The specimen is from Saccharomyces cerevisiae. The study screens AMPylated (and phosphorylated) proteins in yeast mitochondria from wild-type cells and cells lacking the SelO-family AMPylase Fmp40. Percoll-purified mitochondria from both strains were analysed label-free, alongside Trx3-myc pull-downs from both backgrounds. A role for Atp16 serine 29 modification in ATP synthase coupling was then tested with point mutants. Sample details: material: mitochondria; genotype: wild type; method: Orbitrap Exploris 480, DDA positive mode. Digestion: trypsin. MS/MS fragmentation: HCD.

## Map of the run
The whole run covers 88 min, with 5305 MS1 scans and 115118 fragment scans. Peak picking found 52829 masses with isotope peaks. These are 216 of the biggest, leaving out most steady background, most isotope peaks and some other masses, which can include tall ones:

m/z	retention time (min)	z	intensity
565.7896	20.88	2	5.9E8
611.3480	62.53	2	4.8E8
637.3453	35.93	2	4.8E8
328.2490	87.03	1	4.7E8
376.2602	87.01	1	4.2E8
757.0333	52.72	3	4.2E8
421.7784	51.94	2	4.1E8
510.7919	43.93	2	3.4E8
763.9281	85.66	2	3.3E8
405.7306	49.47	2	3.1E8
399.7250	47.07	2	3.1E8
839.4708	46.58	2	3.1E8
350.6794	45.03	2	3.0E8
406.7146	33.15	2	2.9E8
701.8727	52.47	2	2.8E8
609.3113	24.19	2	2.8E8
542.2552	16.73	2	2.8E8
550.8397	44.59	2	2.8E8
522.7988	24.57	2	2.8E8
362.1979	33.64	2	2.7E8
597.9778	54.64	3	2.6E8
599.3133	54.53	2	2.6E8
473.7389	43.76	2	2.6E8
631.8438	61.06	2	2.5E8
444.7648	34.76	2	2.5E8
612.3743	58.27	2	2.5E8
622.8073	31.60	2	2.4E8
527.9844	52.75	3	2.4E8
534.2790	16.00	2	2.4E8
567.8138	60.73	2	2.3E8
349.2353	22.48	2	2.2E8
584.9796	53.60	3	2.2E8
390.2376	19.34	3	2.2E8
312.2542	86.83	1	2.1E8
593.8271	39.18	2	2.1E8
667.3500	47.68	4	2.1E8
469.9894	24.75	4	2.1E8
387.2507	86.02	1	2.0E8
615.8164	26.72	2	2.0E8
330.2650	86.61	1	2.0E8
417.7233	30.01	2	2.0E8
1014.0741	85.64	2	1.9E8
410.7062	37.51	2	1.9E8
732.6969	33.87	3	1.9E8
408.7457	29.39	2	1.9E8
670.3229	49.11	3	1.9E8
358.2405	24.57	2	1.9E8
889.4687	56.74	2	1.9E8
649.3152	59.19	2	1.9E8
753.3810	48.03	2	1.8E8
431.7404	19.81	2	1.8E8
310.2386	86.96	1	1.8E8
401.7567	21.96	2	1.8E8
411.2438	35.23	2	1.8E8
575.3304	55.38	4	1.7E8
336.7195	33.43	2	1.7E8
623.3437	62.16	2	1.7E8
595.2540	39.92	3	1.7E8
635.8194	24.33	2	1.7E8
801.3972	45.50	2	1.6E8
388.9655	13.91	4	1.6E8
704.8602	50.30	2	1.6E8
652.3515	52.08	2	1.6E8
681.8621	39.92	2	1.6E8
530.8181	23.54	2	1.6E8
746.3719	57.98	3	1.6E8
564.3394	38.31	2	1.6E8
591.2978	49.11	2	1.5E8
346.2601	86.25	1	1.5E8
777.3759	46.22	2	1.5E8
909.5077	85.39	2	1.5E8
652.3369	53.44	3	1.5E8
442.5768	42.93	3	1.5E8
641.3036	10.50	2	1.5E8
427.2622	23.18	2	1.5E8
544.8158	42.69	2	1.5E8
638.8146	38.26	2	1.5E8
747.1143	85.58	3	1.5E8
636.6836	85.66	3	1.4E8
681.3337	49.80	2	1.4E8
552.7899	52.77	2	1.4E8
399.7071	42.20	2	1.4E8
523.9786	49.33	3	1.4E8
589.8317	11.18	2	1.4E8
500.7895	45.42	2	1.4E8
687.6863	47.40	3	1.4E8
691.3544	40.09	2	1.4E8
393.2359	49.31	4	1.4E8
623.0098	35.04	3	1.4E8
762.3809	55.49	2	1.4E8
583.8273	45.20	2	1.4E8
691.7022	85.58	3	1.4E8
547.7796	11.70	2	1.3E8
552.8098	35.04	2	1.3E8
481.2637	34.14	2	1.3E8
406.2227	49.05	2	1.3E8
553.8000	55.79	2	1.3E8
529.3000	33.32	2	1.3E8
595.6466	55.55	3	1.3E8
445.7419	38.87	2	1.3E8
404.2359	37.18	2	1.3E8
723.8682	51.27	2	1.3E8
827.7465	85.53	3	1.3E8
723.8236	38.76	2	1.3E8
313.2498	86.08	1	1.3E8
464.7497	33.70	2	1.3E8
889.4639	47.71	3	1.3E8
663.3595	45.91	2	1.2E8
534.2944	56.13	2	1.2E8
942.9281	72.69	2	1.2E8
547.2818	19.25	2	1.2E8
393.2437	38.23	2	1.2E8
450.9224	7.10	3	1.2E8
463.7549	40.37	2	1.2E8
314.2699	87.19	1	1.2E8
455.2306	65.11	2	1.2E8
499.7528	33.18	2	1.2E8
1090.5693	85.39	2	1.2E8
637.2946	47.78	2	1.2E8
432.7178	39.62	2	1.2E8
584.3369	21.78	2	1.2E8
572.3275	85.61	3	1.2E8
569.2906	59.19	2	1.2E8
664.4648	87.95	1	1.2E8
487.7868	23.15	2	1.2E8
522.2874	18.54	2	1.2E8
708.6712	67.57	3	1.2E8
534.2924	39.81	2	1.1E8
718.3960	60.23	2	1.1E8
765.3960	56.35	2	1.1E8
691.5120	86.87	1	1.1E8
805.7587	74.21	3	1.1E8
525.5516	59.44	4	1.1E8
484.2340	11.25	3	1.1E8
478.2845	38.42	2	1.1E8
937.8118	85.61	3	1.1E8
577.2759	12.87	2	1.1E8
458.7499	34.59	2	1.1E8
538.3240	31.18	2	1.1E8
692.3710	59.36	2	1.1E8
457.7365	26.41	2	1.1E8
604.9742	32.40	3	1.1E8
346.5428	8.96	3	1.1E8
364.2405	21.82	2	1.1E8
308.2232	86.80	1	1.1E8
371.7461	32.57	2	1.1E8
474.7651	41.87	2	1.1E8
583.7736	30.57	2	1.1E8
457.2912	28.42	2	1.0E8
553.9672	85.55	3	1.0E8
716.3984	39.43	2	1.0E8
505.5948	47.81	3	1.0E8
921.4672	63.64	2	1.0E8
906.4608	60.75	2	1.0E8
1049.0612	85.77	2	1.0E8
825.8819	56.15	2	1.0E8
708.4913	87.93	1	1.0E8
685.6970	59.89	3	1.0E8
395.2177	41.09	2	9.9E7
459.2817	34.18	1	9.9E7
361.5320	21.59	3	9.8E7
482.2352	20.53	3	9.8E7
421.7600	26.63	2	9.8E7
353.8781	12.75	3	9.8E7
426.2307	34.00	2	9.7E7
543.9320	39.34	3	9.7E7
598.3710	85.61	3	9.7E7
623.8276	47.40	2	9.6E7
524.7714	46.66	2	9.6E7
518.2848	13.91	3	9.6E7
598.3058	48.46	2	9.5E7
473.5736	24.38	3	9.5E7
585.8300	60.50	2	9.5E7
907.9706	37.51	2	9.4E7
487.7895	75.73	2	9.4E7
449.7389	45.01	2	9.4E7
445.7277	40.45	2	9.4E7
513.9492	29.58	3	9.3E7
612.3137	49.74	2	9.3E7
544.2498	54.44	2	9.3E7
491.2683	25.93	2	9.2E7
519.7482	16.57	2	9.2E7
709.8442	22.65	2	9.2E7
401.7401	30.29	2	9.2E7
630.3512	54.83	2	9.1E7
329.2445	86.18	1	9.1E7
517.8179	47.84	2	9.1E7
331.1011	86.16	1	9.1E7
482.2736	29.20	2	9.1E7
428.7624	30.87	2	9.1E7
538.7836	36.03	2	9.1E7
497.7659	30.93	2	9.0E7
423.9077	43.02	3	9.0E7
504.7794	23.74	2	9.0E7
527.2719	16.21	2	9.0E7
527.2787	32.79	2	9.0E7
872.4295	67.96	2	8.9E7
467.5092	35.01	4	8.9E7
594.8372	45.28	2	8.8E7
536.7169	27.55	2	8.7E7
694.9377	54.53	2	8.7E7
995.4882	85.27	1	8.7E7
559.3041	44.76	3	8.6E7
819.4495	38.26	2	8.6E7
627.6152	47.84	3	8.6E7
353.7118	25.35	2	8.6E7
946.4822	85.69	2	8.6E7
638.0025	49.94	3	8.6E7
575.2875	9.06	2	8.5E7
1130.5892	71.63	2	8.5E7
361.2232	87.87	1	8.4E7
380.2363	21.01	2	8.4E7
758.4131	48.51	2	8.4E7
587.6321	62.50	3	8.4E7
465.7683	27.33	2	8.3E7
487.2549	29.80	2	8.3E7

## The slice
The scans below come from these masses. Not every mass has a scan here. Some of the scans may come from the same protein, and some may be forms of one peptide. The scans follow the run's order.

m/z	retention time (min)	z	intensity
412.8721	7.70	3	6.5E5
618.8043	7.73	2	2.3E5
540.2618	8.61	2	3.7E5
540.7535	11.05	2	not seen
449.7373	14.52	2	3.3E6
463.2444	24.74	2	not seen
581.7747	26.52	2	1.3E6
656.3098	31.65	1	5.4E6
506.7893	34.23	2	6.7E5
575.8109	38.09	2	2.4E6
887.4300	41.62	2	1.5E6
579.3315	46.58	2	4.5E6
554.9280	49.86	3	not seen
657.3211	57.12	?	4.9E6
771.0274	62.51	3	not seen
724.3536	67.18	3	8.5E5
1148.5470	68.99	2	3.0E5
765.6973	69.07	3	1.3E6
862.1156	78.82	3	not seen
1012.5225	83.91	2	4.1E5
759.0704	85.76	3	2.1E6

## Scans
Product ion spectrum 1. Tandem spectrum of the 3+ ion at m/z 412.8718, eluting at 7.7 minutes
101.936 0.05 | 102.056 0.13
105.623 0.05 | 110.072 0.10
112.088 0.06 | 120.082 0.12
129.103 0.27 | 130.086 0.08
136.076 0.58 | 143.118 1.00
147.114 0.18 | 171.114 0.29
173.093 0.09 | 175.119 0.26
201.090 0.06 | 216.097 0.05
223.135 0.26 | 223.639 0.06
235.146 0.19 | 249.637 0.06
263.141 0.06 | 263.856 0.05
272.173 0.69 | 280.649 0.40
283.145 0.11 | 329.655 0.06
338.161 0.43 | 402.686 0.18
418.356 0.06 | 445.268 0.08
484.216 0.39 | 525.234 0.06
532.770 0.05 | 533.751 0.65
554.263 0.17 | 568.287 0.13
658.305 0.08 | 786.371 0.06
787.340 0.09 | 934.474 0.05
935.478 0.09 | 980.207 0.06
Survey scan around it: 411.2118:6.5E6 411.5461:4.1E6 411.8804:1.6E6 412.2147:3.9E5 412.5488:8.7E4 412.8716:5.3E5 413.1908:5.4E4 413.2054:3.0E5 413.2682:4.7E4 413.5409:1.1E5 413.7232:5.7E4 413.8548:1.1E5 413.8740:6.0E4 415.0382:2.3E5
Possible identities:
* AVVYEN[Deamidated]DNRR: very high
Protein: Large ribosomal subunit protein uL4m (YML6, P51998)
Peak identities: 102.056 is E immonium, 112.088 is R-NH3 immonium, 136.076 is Y immonium, 143.118 is a2, 171.114 is b2, 175.119 is y1, 223.135 is y3(2+), 235.146 is int(VY-CO), 263.141 is int(VY), 280.649 is y4(2+), 329.655 is y5-NH3(2+), 338.161 is y5(2+), 402.686 is y6(2+), 445.268 is y3, 484.216 is y7(2+), 525.234 is y8-NH3(2+), 533.751 is y8(2+), 787.340 is y6-NH3

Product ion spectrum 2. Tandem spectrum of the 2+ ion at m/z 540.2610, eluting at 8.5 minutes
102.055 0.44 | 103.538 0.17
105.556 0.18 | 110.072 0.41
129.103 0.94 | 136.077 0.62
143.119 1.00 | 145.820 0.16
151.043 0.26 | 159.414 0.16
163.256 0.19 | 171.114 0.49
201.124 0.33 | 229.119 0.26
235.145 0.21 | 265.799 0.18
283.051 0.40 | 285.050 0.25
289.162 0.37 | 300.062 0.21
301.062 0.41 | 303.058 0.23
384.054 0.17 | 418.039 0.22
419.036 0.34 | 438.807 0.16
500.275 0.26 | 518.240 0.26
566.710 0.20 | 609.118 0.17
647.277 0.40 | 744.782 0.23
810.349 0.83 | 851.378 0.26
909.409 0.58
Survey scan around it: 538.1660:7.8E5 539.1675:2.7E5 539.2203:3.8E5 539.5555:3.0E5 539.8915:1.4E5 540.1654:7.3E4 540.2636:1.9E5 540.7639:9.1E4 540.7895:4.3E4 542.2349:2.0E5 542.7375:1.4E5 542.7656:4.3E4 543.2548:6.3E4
Possible identities:
* AVVYENDNR: very high
Protein: Large ribosomal subunit protein uL4m (YML6, P51998)
Peak identities: 102.055 is E immonium, 136.077 is Y immonium, 143.119 is a2, 171.114 is b2, 289.162 is y2, 518.240 is y4, 647.277 is y5, 810.349 is y6, 909.409 is y7

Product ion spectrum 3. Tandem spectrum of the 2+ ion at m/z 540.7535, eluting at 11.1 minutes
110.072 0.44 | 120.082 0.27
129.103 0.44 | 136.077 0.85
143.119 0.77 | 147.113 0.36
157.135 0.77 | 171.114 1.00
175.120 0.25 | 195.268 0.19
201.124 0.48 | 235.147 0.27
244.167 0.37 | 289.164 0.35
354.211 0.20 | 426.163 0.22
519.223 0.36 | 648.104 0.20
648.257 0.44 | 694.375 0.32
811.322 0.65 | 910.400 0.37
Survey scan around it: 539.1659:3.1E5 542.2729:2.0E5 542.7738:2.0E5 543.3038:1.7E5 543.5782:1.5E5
Compared with scan 2, this peptide measures about 0.99 Da heavier. Recurring here: that scan's b2 and y2. Moved by the same mass: that scan's y4 to 519.223, y5 to 648.257, y6 to 811.322, y7 to 910.400.
Possible identities:
* AVVYEN[Deamidated]DNR: high
* AVVYENDN[Deamidated]R: very low
The fragments leave the site open.
Protein: Large ribosomal subunit protein uL4m (YML6, P51998)
Peak identities under the best match: 136.077 is Y immonium, 143.119 is a2, 171.114 is b2, 175.120 is y1, 289.164 is y2, 519.223 is y4, 648.257 is y5, 811.322 is y6, 910.400 is y7

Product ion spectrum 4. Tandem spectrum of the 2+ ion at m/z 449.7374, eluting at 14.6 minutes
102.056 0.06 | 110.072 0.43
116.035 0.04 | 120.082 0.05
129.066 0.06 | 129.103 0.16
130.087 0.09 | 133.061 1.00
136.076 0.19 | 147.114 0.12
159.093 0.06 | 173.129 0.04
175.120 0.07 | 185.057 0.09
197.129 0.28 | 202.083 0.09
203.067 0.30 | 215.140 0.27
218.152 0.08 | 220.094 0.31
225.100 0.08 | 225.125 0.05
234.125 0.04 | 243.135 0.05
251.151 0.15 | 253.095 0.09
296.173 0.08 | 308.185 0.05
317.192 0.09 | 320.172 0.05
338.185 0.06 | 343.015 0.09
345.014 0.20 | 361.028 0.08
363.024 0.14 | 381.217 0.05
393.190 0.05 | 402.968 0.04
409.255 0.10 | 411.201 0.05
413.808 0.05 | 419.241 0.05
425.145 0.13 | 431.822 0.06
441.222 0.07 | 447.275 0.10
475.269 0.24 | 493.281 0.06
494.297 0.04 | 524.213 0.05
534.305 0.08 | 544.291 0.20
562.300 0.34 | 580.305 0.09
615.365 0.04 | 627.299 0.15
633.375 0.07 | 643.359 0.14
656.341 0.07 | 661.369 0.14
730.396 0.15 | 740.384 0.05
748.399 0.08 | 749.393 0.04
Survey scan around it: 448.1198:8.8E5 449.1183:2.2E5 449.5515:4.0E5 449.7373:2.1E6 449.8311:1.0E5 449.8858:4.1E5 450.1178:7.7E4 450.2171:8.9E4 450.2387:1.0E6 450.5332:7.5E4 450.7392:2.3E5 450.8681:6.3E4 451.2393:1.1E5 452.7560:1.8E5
Possible identities:
* EILHSVSN: very high
Protein: Large ribosomal subunit protein uL4m (YML6, P51998)
Peak identities: 102.056 is a1, 110.072 is H immonium, 116.035 is y1-NH3, 133.061 is y1, 202.083 is y2-H2O, 203.067 is y2-NH3, 215.140 is a2, 220.094 is y2, 225.100 is int(HS), 225.125 is b2-H2O, 243.135 is b2, 251.151 is int(LH), 320.172 is int(LHS-H2O), 338.185 is int(LHS), 411.201 is int(HSVS), 441.222 is p-NH3(2+), 475.269 is b4-H2O, 493.281 is b4, 562.300 is b5-H2O, 580.305 is b5, 656.341 is y6, 661.369 is b6-H2O, 748.399 is b7-H2O

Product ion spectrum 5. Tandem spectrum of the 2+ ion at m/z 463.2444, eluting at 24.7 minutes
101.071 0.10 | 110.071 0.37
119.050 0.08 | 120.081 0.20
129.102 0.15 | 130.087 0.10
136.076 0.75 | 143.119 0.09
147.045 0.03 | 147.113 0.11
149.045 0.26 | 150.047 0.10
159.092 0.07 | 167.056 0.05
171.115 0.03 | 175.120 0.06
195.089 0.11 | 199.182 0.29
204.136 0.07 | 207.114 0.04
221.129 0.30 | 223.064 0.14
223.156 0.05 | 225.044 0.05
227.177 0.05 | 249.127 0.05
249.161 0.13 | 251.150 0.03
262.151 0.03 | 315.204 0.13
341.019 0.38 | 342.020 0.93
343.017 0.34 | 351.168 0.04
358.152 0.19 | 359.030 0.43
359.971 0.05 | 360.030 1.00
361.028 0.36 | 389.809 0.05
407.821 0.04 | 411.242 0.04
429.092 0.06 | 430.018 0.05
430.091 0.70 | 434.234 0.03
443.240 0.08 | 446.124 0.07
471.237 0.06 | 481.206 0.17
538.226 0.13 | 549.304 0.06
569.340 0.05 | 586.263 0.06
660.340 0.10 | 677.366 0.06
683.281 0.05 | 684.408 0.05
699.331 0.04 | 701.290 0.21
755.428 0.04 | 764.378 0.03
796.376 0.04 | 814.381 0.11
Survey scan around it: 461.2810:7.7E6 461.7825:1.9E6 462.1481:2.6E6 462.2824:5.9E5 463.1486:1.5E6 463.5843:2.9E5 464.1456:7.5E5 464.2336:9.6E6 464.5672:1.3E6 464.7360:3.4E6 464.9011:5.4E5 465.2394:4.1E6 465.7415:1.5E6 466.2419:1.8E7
Possible identities:
* TFQSFPAK: high
Protein: Octanoyltransferase, mitochondrial (LIP2, Q06005)
Peak identities: 101.071 is Q immonium, 120.081 is F immonium, 129.102 is y1-H2O, 130.087 is y1-NH3, 147.113 is y1, 221.129 is a2, 249.127 is b2, 315.204 is y3, 549.304 is y5, 660.340 is y6-NH3, 677.366 is y6

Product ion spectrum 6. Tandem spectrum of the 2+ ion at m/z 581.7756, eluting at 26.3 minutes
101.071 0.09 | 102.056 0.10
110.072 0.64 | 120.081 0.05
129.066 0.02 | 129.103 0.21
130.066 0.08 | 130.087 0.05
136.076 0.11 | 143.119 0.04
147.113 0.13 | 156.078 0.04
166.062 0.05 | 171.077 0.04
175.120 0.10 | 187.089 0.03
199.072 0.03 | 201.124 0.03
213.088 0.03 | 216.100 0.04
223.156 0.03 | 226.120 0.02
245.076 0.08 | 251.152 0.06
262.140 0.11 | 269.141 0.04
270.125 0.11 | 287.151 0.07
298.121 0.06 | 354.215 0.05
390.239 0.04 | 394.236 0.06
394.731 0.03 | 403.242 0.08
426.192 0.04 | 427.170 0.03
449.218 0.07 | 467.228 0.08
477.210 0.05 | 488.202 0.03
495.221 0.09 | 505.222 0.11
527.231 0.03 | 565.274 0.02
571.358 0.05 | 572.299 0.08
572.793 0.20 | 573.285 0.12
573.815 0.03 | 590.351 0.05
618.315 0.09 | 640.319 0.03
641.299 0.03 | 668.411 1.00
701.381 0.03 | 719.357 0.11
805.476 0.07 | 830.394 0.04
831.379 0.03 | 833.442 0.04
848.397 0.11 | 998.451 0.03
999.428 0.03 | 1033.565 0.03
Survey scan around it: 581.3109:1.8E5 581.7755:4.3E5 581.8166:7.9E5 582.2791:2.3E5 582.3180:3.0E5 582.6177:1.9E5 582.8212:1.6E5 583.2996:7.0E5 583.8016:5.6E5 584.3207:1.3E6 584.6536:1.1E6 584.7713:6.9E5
Possible identities:
* QWETLNEDK: very high
Protein: rRNA methyltransferase 1, mitochondrial (MRM1, P25270)
Peak identities: 101.071 is a1, 102.056 is E immonium, 129.103 is y1-H2O, 130.087 is y1-NH3, 147.113 is y1, 262.140 is y2, 287.151 is a2, 298.121 is b2-NH3, 488.202 is y4-NH3, 505.222 is y4, 527.231 is b4-H2O, 618.315 is y5, 640.319 is b5-H2O, 641.299 is b5-NH3, 719.357 is y6, 830.394 is y7-H2O, 831.379 is y7-NH3, 848.397 is y7

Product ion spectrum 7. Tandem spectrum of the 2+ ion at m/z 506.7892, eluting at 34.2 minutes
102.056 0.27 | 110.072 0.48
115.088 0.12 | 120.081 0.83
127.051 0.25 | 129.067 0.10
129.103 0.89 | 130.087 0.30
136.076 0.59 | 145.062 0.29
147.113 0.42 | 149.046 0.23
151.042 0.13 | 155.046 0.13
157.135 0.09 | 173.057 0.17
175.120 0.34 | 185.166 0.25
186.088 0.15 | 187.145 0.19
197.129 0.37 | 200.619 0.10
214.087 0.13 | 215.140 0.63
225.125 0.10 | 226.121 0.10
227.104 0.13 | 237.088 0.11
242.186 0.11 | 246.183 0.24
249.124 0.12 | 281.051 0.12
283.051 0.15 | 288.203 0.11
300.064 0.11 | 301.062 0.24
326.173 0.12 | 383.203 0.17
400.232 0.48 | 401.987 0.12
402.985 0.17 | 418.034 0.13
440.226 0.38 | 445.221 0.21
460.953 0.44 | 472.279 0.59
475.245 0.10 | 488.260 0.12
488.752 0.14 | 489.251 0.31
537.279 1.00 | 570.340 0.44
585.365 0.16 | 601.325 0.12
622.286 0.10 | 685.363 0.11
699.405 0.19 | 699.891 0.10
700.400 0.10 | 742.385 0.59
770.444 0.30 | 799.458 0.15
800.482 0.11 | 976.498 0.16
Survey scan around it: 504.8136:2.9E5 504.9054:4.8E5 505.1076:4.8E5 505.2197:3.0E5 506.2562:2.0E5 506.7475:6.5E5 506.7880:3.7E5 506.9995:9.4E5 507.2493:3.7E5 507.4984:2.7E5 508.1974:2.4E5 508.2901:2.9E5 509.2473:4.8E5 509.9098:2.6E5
Possible identities:
* EIANLPEVK: very high
Protein: Ribonucleoside-diphosphate reductase small chain 2 (RNR4, P49723)
Peak identities: 102.056 is a1, 129.103 is y1-H2O, 130.087 is y1-NH3, 147.113 is y1, 215.140 is a2, 225.125 is b2-H2O, 246.183 is y2, 472.279 is y4, 585.365 is y5, 699.405 is y6, 770.444 is y7
Probably co-isolated: DGNEFM[Oxidation]LKPPHGDGLPQR, charge 4, m/z 506.75; its peaks: 173.057 is b2, 175.120 is y1, 400.232 is y3, 570.340 is y5, 685.363 is y6, 742.385 is y7, 976.498 is y9

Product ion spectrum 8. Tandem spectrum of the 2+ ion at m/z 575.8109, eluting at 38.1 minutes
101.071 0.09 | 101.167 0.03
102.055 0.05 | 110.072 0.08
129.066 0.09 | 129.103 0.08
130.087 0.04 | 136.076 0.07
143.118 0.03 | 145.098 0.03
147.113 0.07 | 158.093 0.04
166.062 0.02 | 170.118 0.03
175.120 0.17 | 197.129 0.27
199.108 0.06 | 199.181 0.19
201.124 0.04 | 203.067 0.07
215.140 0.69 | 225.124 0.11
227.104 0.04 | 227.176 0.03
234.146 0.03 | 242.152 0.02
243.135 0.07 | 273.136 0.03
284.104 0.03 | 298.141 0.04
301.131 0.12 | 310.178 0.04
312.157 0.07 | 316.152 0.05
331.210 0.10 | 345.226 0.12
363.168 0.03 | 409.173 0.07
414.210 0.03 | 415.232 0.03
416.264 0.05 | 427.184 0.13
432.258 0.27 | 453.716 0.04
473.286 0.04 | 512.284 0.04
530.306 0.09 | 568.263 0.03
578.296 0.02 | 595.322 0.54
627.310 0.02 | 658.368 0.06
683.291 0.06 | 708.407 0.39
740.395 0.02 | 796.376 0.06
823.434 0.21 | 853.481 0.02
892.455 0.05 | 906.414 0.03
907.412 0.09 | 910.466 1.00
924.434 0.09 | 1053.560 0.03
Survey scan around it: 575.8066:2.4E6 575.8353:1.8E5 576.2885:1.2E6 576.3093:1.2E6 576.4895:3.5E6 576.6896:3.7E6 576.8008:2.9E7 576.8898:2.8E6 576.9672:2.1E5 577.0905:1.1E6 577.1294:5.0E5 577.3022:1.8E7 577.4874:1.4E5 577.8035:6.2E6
Possible identities:
* LIQLDEEYK: high
Protein: Octanoyltransferase, mitochondrial (LIP2, Q06005)
Peak identities: 101.071 is Q immonium, 102.055 is E immonium, 129.103 is y1-H2O, 130.087 is y1-NH3, 136.076 is Y immonium, 147.113 is y1, 199.181 is a2, 227.176 is b2, 310.178 is y2, 453.716 is y7-H2O(2+), 568.263 is y4, 683.291 is y5, 796.376 is y6, 907.412 is y7-NH3, 924.434 is y7

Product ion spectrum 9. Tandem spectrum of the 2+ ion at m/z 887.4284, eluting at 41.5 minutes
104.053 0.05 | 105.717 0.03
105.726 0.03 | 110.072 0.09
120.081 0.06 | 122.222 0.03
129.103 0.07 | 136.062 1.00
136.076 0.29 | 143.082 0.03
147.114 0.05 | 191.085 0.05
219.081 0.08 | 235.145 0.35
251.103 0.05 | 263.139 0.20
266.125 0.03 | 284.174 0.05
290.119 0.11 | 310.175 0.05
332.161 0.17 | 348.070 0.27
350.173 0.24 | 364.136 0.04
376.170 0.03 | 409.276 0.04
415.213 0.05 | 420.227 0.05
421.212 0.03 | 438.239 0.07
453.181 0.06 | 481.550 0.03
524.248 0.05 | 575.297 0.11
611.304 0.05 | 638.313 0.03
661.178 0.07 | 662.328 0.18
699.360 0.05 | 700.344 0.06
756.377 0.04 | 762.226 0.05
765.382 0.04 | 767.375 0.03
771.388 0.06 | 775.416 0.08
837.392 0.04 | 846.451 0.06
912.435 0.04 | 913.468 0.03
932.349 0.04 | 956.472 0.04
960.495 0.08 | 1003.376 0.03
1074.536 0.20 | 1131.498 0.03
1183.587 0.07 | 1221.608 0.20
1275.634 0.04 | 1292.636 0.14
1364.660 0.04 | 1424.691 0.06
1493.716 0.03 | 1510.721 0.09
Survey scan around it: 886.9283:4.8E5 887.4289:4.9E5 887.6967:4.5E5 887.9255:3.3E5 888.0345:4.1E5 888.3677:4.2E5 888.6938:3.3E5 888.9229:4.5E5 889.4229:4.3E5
Possible identities:
* VYSMAFNNALSHQYK picked at isotope +1: very high
Protein: Large ribosomal subunit protein uL4m (YML6, P51998)
Peak identities: 104.053 is M immonium, 110.072 is H immonium, 120.081 is F immonium, 129.103 is y1-H2O, 136.076 is Y immonium, 147.114 is y1, 191.085 is int(SM-CO), 219.081 is int(SM), 235.145 is a2, 251.103 is int(YS), 263.139 is b2, 266.125 is int(HQ), 290.119 is int(SMA), 310.175 is y2, 332.161 is b3-H2O, 350.173 is b3, 415.213 is y7-NH3(2+), 420.227 is y3-H2O, 421.212 is y3-NH3, 438.239 is y3, 453.181 is int(YSMA), 575.297 is y4, 611.304 is y10(2+), 638.313 is y11-NH3(2+), 662.328 is y5, 775.416 is y6, 837.392 is y14(2+), 846.451 is y7, 960.495 is y8, 1074.536 is y9, 1221.608 is y10, 1275.634 is y11-NH3, 1292.636 is y11, 1510.721 is y13

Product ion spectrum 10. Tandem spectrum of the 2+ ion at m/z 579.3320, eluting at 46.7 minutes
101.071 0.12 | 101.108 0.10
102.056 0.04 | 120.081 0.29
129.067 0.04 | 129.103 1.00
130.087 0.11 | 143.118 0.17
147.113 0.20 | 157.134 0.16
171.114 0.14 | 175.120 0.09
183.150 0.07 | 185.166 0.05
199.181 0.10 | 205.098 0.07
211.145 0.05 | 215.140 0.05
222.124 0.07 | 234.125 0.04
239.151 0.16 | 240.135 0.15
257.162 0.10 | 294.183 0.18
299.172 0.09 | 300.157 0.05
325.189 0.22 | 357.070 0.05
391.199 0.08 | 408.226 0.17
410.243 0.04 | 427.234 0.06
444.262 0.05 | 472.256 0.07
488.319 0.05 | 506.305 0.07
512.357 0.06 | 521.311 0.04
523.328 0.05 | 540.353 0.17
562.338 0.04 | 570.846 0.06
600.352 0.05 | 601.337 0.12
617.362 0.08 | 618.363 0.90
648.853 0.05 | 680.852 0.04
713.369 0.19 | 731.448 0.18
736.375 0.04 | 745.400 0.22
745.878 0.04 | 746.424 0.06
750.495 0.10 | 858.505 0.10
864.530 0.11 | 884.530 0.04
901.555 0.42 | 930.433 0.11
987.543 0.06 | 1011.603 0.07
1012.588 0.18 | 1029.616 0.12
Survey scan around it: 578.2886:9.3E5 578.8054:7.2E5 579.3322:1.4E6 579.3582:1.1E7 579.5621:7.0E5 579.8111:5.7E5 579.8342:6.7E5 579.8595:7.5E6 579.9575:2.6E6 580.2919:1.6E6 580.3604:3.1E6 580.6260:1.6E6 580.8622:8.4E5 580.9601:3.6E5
Possible identities:
* GLEIQETLVR: high
Protein: Octanoyltransferase, mitochondrial (LIP2, Q06005)
Peak identities: 101.071 is Q immonium, 102.056 is E immonium, 143.118 is a2, 171.114 is b2, 175.120 is y1, 257.162 is y2-NH3, 300.157 is b3, 488.319 is y4, 617.362 is y5, 858.505 is y7, 987.543 is y8
Probably co-isolated: KQGLLPLNFK, charge 2, m/z 579.36; its peaks: 147.113 is y1, 294.183 is y2, 408.226 is y3, 521.311 is y4, 540.353 is b5, 618.363 is y5, 731.448 is y6, 864.530 is b8, 901.555 is y8, 1011.603 is b9, 1029.616 is y9

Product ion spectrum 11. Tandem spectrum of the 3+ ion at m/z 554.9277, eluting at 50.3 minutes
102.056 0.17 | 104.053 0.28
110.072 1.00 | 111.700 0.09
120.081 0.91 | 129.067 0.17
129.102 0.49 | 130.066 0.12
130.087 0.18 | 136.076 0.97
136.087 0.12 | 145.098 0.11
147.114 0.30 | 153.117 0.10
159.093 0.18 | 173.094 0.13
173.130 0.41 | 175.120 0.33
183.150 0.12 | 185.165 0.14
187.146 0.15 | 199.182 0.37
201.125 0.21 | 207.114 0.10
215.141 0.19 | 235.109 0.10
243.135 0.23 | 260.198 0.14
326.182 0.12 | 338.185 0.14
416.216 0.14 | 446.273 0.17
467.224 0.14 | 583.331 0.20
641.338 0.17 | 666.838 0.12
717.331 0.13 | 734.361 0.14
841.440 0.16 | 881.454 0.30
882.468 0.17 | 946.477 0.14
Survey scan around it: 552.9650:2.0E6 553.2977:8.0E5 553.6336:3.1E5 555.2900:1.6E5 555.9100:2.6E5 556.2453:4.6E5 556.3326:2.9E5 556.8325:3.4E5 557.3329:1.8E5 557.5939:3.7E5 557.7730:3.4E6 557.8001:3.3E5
Possible identities: no reliable match

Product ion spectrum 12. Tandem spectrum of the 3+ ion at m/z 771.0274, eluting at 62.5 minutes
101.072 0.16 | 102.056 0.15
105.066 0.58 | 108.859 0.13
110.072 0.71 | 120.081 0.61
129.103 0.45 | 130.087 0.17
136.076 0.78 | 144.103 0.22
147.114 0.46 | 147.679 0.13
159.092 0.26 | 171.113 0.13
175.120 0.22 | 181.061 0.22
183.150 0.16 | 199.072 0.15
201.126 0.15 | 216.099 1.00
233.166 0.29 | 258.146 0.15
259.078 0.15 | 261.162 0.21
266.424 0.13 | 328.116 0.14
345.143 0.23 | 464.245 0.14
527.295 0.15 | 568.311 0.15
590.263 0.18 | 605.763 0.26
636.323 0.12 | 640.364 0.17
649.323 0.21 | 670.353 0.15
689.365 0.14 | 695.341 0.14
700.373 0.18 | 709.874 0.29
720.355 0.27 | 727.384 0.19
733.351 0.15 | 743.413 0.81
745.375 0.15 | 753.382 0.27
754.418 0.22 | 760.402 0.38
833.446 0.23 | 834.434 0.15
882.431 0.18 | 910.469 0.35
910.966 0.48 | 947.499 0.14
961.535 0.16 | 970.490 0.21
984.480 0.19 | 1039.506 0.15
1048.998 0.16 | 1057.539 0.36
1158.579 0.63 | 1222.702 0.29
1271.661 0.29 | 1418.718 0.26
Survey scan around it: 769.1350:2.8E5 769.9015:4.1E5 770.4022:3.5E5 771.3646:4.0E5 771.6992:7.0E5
Possible identities:
* SQEM[Oxidation]GGWTFITSHLANATSEK: very high
Protein: rRNA methyltransferase 1, mitochondrial (MRM1, P25270)
Peak identities: 101.072 is Q immonium, 102.056 is E immonium, 110.072 is H immonium, 120.081 is F immonium, 129.103 is y1-H2O, 130.087 is y1-NH3, 147.114 is y1, 159.092 is W immonium, 199.072 is b2-NH3, 216.099 is b2, 233.166 is int(FI-CO), 258.146 is y2-H2O, 261.162 is int(FI), 328.116 is b3-NH3, 345.143 is b3, 464.245 is y4, 636.323 is y12(2+), 649.323 is y6, 709.874 is y13(2+), 720.355 is y7, 760.402 is y14(2+), 833.446 is y8, 910.469 is y17(2+), 910.966 is y17(2+) M+1, 970.490 is y9, 1039.506 is y10-H2O, 1057.539 is y10, 1158.579 is y11, 1271.661 is y12, 1418.718 is y13

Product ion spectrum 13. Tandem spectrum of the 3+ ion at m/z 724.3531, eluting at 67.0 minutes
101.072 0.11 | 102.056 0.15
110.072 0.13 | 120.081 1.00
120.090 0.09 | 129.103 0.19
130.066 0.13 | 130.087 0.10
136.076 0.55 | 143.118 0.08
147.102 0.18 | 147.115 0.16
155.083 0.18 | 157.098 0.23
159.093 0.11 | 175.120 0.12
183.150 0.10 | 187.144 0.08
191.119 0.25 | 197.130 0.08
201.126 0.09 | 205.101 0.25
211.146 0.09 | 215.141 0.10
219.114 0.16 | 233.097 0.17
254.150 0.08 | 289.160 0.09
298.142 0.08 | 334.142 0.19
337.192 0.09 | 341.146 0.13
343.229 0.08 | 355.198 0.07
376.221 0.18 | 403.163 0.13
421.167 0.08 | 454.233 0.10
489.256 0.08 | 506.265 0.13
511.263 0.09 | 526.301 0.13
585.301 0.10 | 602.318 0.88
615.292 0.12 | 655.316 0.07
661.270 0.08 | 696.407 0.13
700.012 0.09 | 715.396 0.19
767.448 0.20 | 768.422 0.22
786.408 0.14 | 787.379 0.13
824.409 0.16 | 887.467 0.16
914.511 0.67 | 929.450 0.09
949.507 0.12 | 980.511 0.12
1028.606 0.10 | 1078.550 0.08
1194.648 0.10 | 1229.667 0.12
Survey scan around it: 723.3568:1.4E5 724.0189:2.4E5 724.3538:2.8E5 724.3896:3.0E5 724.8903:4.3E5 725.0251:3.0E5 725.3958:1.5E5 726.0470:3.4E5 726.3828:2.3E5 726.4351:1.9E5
Possible identities:
* TMTPDQIAAYESFIPETQK picked at isotope +1: very high
Protein: Octanoyltransferase, mitochondrial (LIP2, Q06005)
Peak identities: 101.072 is Q immonium, 102.056 is E immonium, 120.081 is F immonium, 129.103 is y1-H2O, 130.087 is y1-NH3, 136.076 is Y immonium, 147.115 is y1, 205.101 is a2, 233.097 is b2, 334.142 is b3, 341.146 is int(PDQ), 376.221 is y3, 454.233 is int(PDQI), 585.301 is y5-NH3, 602.318 is y5, 715.396 is y6, 787.379 is b7, 929.450 is b9, 949.507 is y8, 1078.550 is y9

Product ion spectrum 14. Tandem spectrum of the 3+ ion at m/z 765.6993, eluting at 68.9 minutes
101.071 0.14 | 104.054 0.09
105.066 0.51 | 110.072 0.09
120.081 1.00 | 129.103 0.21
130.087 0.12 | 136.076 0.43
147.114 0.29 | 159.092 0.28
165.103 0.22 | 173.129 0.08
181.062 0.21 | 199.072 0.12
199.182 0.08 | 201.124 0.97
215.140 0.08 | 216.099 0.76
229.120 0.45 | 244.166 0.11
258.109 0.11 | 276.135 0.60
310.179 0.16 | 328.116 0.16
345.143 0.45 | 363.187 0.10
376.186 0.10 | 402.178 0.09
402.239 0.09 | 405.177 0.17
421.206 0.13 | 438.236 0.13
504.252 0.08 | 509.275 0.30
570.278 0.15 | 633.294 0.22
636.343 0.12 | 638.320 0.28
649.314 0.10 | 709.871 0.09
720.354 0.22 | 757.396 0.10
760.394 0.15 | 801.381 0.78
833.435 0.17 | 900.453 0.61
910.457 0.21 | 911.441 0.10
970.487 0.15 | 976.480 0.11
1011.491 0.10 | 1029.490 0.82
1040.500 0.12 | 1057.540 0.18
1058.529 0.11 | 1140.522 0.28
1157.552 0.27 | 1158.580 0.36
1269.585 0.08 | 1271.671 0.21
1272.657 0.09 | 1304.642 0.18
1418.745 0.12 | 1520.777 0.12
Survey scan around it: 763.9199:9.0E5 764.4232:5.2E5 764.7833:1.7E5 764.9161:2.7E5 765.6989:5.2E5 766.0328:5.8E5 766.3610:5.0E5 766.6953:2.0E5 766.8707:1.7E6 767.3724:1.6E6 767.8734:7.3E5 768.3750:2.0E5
Against scan 12, this peptide measures about 15.98 Da lighter. Recurring here: that scan's y9, y10, y11, y12, y13, y13(2+), y14(2+) and y17(2+).
Possible identities:
* SQEMGGWTFITSHLANATSEK: very high
Protein: rRNA methyltransferase 1, mitochondrial (MRM1, P25270)
Peak identities: 101.071 is Q immonium, 104.054 is M immonium, 110.072 is H immonium, 120.081 is F immonium, 129.103 is y1-H2O, 130.087 is y1-NH3, 147.114 is y1, 159.092 is W immonium, 199.072 is b2-NH3, 216.099 is b2, 328.116 is b3-NH3, 345.143 is b3, 363.187 is y3, 402.178 is int(GGWT), 636.343 is y12(2+), 649.314 is y6, 709.871 is y13(2+), 720.354 is y7, 760.394 is y14(2+), 833.435 is y8, 910.457 is y17(2+), 970.487 is y9, 1040.500 is y19(2+), 1057.540 is y10, 1158.580 is y11, 1271.671 is y12, 1418.745 is y13

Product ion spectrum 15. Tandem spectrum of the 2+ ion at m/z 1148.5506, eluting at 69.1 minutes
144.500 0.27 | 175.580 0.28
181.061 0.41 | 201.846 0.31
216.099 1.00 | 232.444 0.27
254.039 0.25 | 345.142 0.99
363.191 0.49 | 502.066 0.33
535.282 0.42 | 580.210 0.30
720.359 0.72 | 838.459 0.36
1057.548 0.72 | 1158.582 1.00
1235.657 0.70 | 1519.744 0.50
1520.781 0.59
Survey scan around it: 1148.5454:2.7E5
Possible identities:
* SQEMGGWTFITSHLANATSEK picked at isotope +1: high
Protein: rRNA methyltransferase 1, mitochondrial (MRM1, P25270)
Peak identities: 216.099 is b2, 345.142 is b3, 363.191 is y3, 535.282 is y5, 720.359 is y7, 1057.548 is y10, 1158.582 is y11

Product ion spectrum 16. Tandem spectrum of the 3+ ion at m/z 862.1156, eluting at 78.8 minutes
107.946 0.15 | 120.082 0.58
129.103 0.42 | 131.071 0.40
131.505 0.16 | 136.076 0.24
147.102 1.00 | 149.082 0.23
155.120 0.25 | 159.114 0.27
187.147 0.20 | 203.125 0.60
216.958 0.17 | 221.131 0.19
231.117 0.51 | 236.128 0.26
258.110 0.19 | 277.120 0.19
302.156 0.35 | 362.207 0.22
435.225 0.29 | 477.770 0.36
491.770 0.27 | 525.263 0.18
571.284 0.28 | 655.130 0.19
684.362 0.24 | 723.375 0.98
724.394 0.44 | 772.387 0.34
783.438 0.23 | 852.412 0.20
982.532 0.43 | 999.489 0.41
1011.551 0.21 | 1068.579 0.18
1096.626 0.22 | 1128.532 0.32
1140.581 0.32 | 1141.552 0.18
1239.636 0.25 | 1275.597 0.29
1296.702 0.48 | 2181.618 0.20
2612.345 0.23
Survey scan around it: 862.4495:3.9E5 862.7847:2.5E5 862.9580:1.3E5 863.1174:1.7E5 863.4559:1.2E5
Possible identities:
* VMAMKPNPIILTFEFEPTYTGGK: very high
Protein: Octanoyltransferase, mitochondrial (LIP2, Q06005)
Peak identities: 120.082 is F immonium, 129.103 is y1-H2O, 136.076 is Y immonium, 203.125 is a2, 231.117 is b2, 277.120 is int(FE), 302.156 is b3, 362.207 is y4, 435.225 is b8(2+), 491.770 is b9(2+), 723.375 is y7, 772.387 is b7, 852.412 is y8, 982.532 is b9, 999.489 is y9, 1128.532 is y10, 1275.597 is y11

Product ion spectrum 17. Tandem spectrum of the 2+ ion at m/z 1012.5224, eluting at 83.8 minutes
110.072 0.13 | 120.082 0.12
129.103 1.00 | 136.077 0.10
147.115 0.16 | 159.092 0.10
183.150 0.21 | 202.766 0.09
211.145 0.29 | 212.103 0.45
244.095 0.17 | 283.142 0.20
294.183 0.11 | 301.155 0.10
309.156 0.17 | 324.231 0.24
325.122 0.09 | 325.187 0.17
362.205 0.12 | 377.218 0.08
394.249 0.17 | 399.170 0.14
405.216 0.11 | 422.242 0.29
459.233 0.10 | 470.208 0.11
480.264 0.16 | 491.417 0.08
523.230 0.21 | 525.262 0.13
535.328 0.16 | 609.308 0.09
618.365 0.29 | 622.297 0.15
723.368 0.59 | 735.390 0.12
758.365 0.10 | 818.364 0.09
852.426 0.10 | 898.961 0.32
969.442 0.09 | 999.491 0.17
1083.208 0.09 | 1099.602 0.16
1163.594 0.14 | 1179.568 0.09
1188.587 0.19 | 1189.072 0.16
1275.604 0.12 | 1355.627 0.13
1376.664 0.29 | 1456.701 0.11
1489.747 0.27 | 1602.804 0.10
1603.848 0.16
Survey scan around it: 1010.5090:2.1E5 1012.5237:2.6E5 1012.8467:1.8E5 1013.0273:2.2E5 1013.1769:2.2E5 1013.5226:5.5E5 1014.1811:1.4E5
Compared with scan 16, this peptide measures about 560.29 Da lighter. Shared peaks include that scan's y4, y7, y8, y9 and y11. Moved by the same mass: scan 16's b9 to 422.242 (b4 here).
Possible identities:
* PNPIILTFEFEPTYTGGK: very high
Protein: Octanoyltransferase, mitochondrial (LIP2, Q06005)
Peak identities: 120.082 is F immonium, 129.103 is y1-H2O, 136.077 is Y immonium, 147.115 is y1, 212.103 is b2, 309.156 is b3, 324.231 is int(PII), 325.187 is int(NPI), 362.205 is y4, 394.249 is a4, 405.216 is b4-NH3, 422.242 is b4, 525.262 is y5, 535.328 is b5, 723.368 is y7, 852.426 is y8, 999.491 is y9, 1275.604 is y11, 1376.664 is y12, 1489.747 is y13, 1602.804 is y14

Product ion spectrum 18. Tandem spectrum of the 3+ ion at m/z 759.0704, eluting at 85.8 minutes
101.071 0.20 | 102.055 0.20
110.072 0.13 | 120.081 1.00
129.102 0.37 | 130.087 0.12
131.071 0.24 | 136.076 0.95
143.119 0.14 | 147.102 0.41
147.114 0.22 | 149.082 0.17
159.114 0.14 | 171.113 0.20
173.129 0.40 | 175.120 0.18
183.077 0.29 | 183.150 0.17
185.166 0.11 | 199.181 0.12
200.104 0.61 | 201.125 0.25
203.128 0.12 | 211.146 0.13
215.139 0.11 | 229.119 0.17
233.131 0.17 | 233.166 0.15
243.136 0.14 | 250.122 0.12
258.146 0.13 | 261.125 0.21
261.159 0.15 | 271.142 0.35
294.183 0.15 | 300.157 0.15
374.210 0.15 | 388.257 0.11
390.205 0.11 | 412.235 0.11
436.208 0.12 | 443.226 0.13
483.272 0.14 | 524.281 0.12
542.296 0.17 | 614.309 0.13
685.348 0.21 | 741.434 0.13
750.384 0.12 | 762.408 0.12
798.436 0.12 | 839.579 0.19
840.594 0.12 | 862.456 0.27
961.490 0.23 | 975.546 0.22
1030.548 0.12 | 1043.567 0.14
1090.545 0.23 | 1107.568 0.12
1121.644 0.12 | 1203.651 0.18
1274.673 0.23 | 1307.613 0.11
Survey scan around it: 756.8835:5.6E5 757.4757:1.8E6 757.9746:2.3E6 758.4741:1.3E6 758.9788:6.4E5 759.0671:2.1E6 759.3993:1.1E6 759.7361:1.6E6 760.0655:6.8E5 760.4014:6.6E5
Possible identities:
* AQAVFIELEALEYLAMAHQK: very high
Protein: Large ribosomal subunit protein uL4m (YML6, P51998)
Peak identities: 101.071 is Q immonium, 102.055 is E immonium, 110.072 is H immonium, 120.081 is F immonium, 129.102 is y1-H2O, 130.087 is y1-NH3, 136.076 is Y immonium, 143.119 is int(AV-CO), 147.114 is y1, 171.113 is int(AV), 183.077 is b2-NH3, 200.104 is b2, 215.139 is int(IE-CO), 243.136 is int(IE), 258.146 is y2-NH3, 271.142 is b3, 390.205 is int(FIE), 412.235 is y3, 483.272 is y4, 614.309 is y5, 685.348 is y6, 750.384 is y13-NH3(2+), 798.436 is y7, 961.490 is y8, 1090.545 is y9, 1203.651 is y10, 1274.673 is y11

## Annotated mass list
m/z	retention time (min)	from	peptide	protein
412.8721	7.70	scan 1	AVVYEN[Deamidated]DNRR	YML6
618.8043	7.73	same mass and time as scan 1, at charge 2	AVVYEN[Deamidated]DNRR	YML6
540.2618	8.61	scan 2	AVVYENDNR	YML6
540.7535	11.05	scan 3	AVVYEN[Deamidated]DNR (site uncertain)	YML6
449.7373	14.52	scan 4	EILHSVSN	YML6
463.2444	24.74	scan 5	TFQSFPAK	LIP2
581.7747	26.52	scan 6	QWETLNEDK	MRM1
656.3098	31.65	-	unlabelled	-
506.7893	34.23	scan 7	EIANLPEVK	RNR4
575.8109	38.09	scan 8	LIQLDEEYK	LIP2
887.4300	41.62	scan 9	VYSMAFNNALSHQYK picked at isotope +1	YML6
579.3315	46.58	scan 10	GLEIQETLVR	LIP2
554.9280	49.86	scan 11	unlabelled	-
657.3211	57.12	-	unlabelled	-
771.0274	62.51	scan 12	SQEM[Oxidation]GGWTFITSHLANATSEK	MRM1
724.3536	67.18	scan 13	TMTPDQIAAYESFIPETQK picked at isotope +1	LIP2
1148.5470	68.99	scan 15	SQEMGGWTFITSHLANATSEK picked at isotope +1	MRM1
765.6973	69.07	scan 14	SQEMGGWTFITSHLANATSEK	MRM1
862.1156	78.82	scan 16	VMAMKPNPIILTFEFEPTYTGGK	LIP2
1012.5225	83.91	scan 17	PNPIILTFEFEPTYTGGK	LIP2
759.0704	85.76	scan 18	AQAVFIELEALEYLAMAHQK	YML6

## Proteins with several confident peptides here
- Scans 1, 2, 3, 4, 9 and 18: 5 peptides of Large ribosomal subunit protein uL4m (YML6, P51998). These scans cover residues 77-86, 147-161 and 259-286 of its 286 residues.
- Scans 5, 8, 10, 13, 16 and 17: 6 peptides of Octanoyltransferase, mitochondrial (LIP2, Q06005). These scans cover residues 56-65, 81-89, 105-127, 132-150 and 184-191 of its 328 residues.
- Scans 6, 12, 14 and 15: 2 peptides of rRNA methyltransferase 1, mitochondrial (MRM1, P25270). These scans cover residues 48-56 and 310-330 of its 412 residues.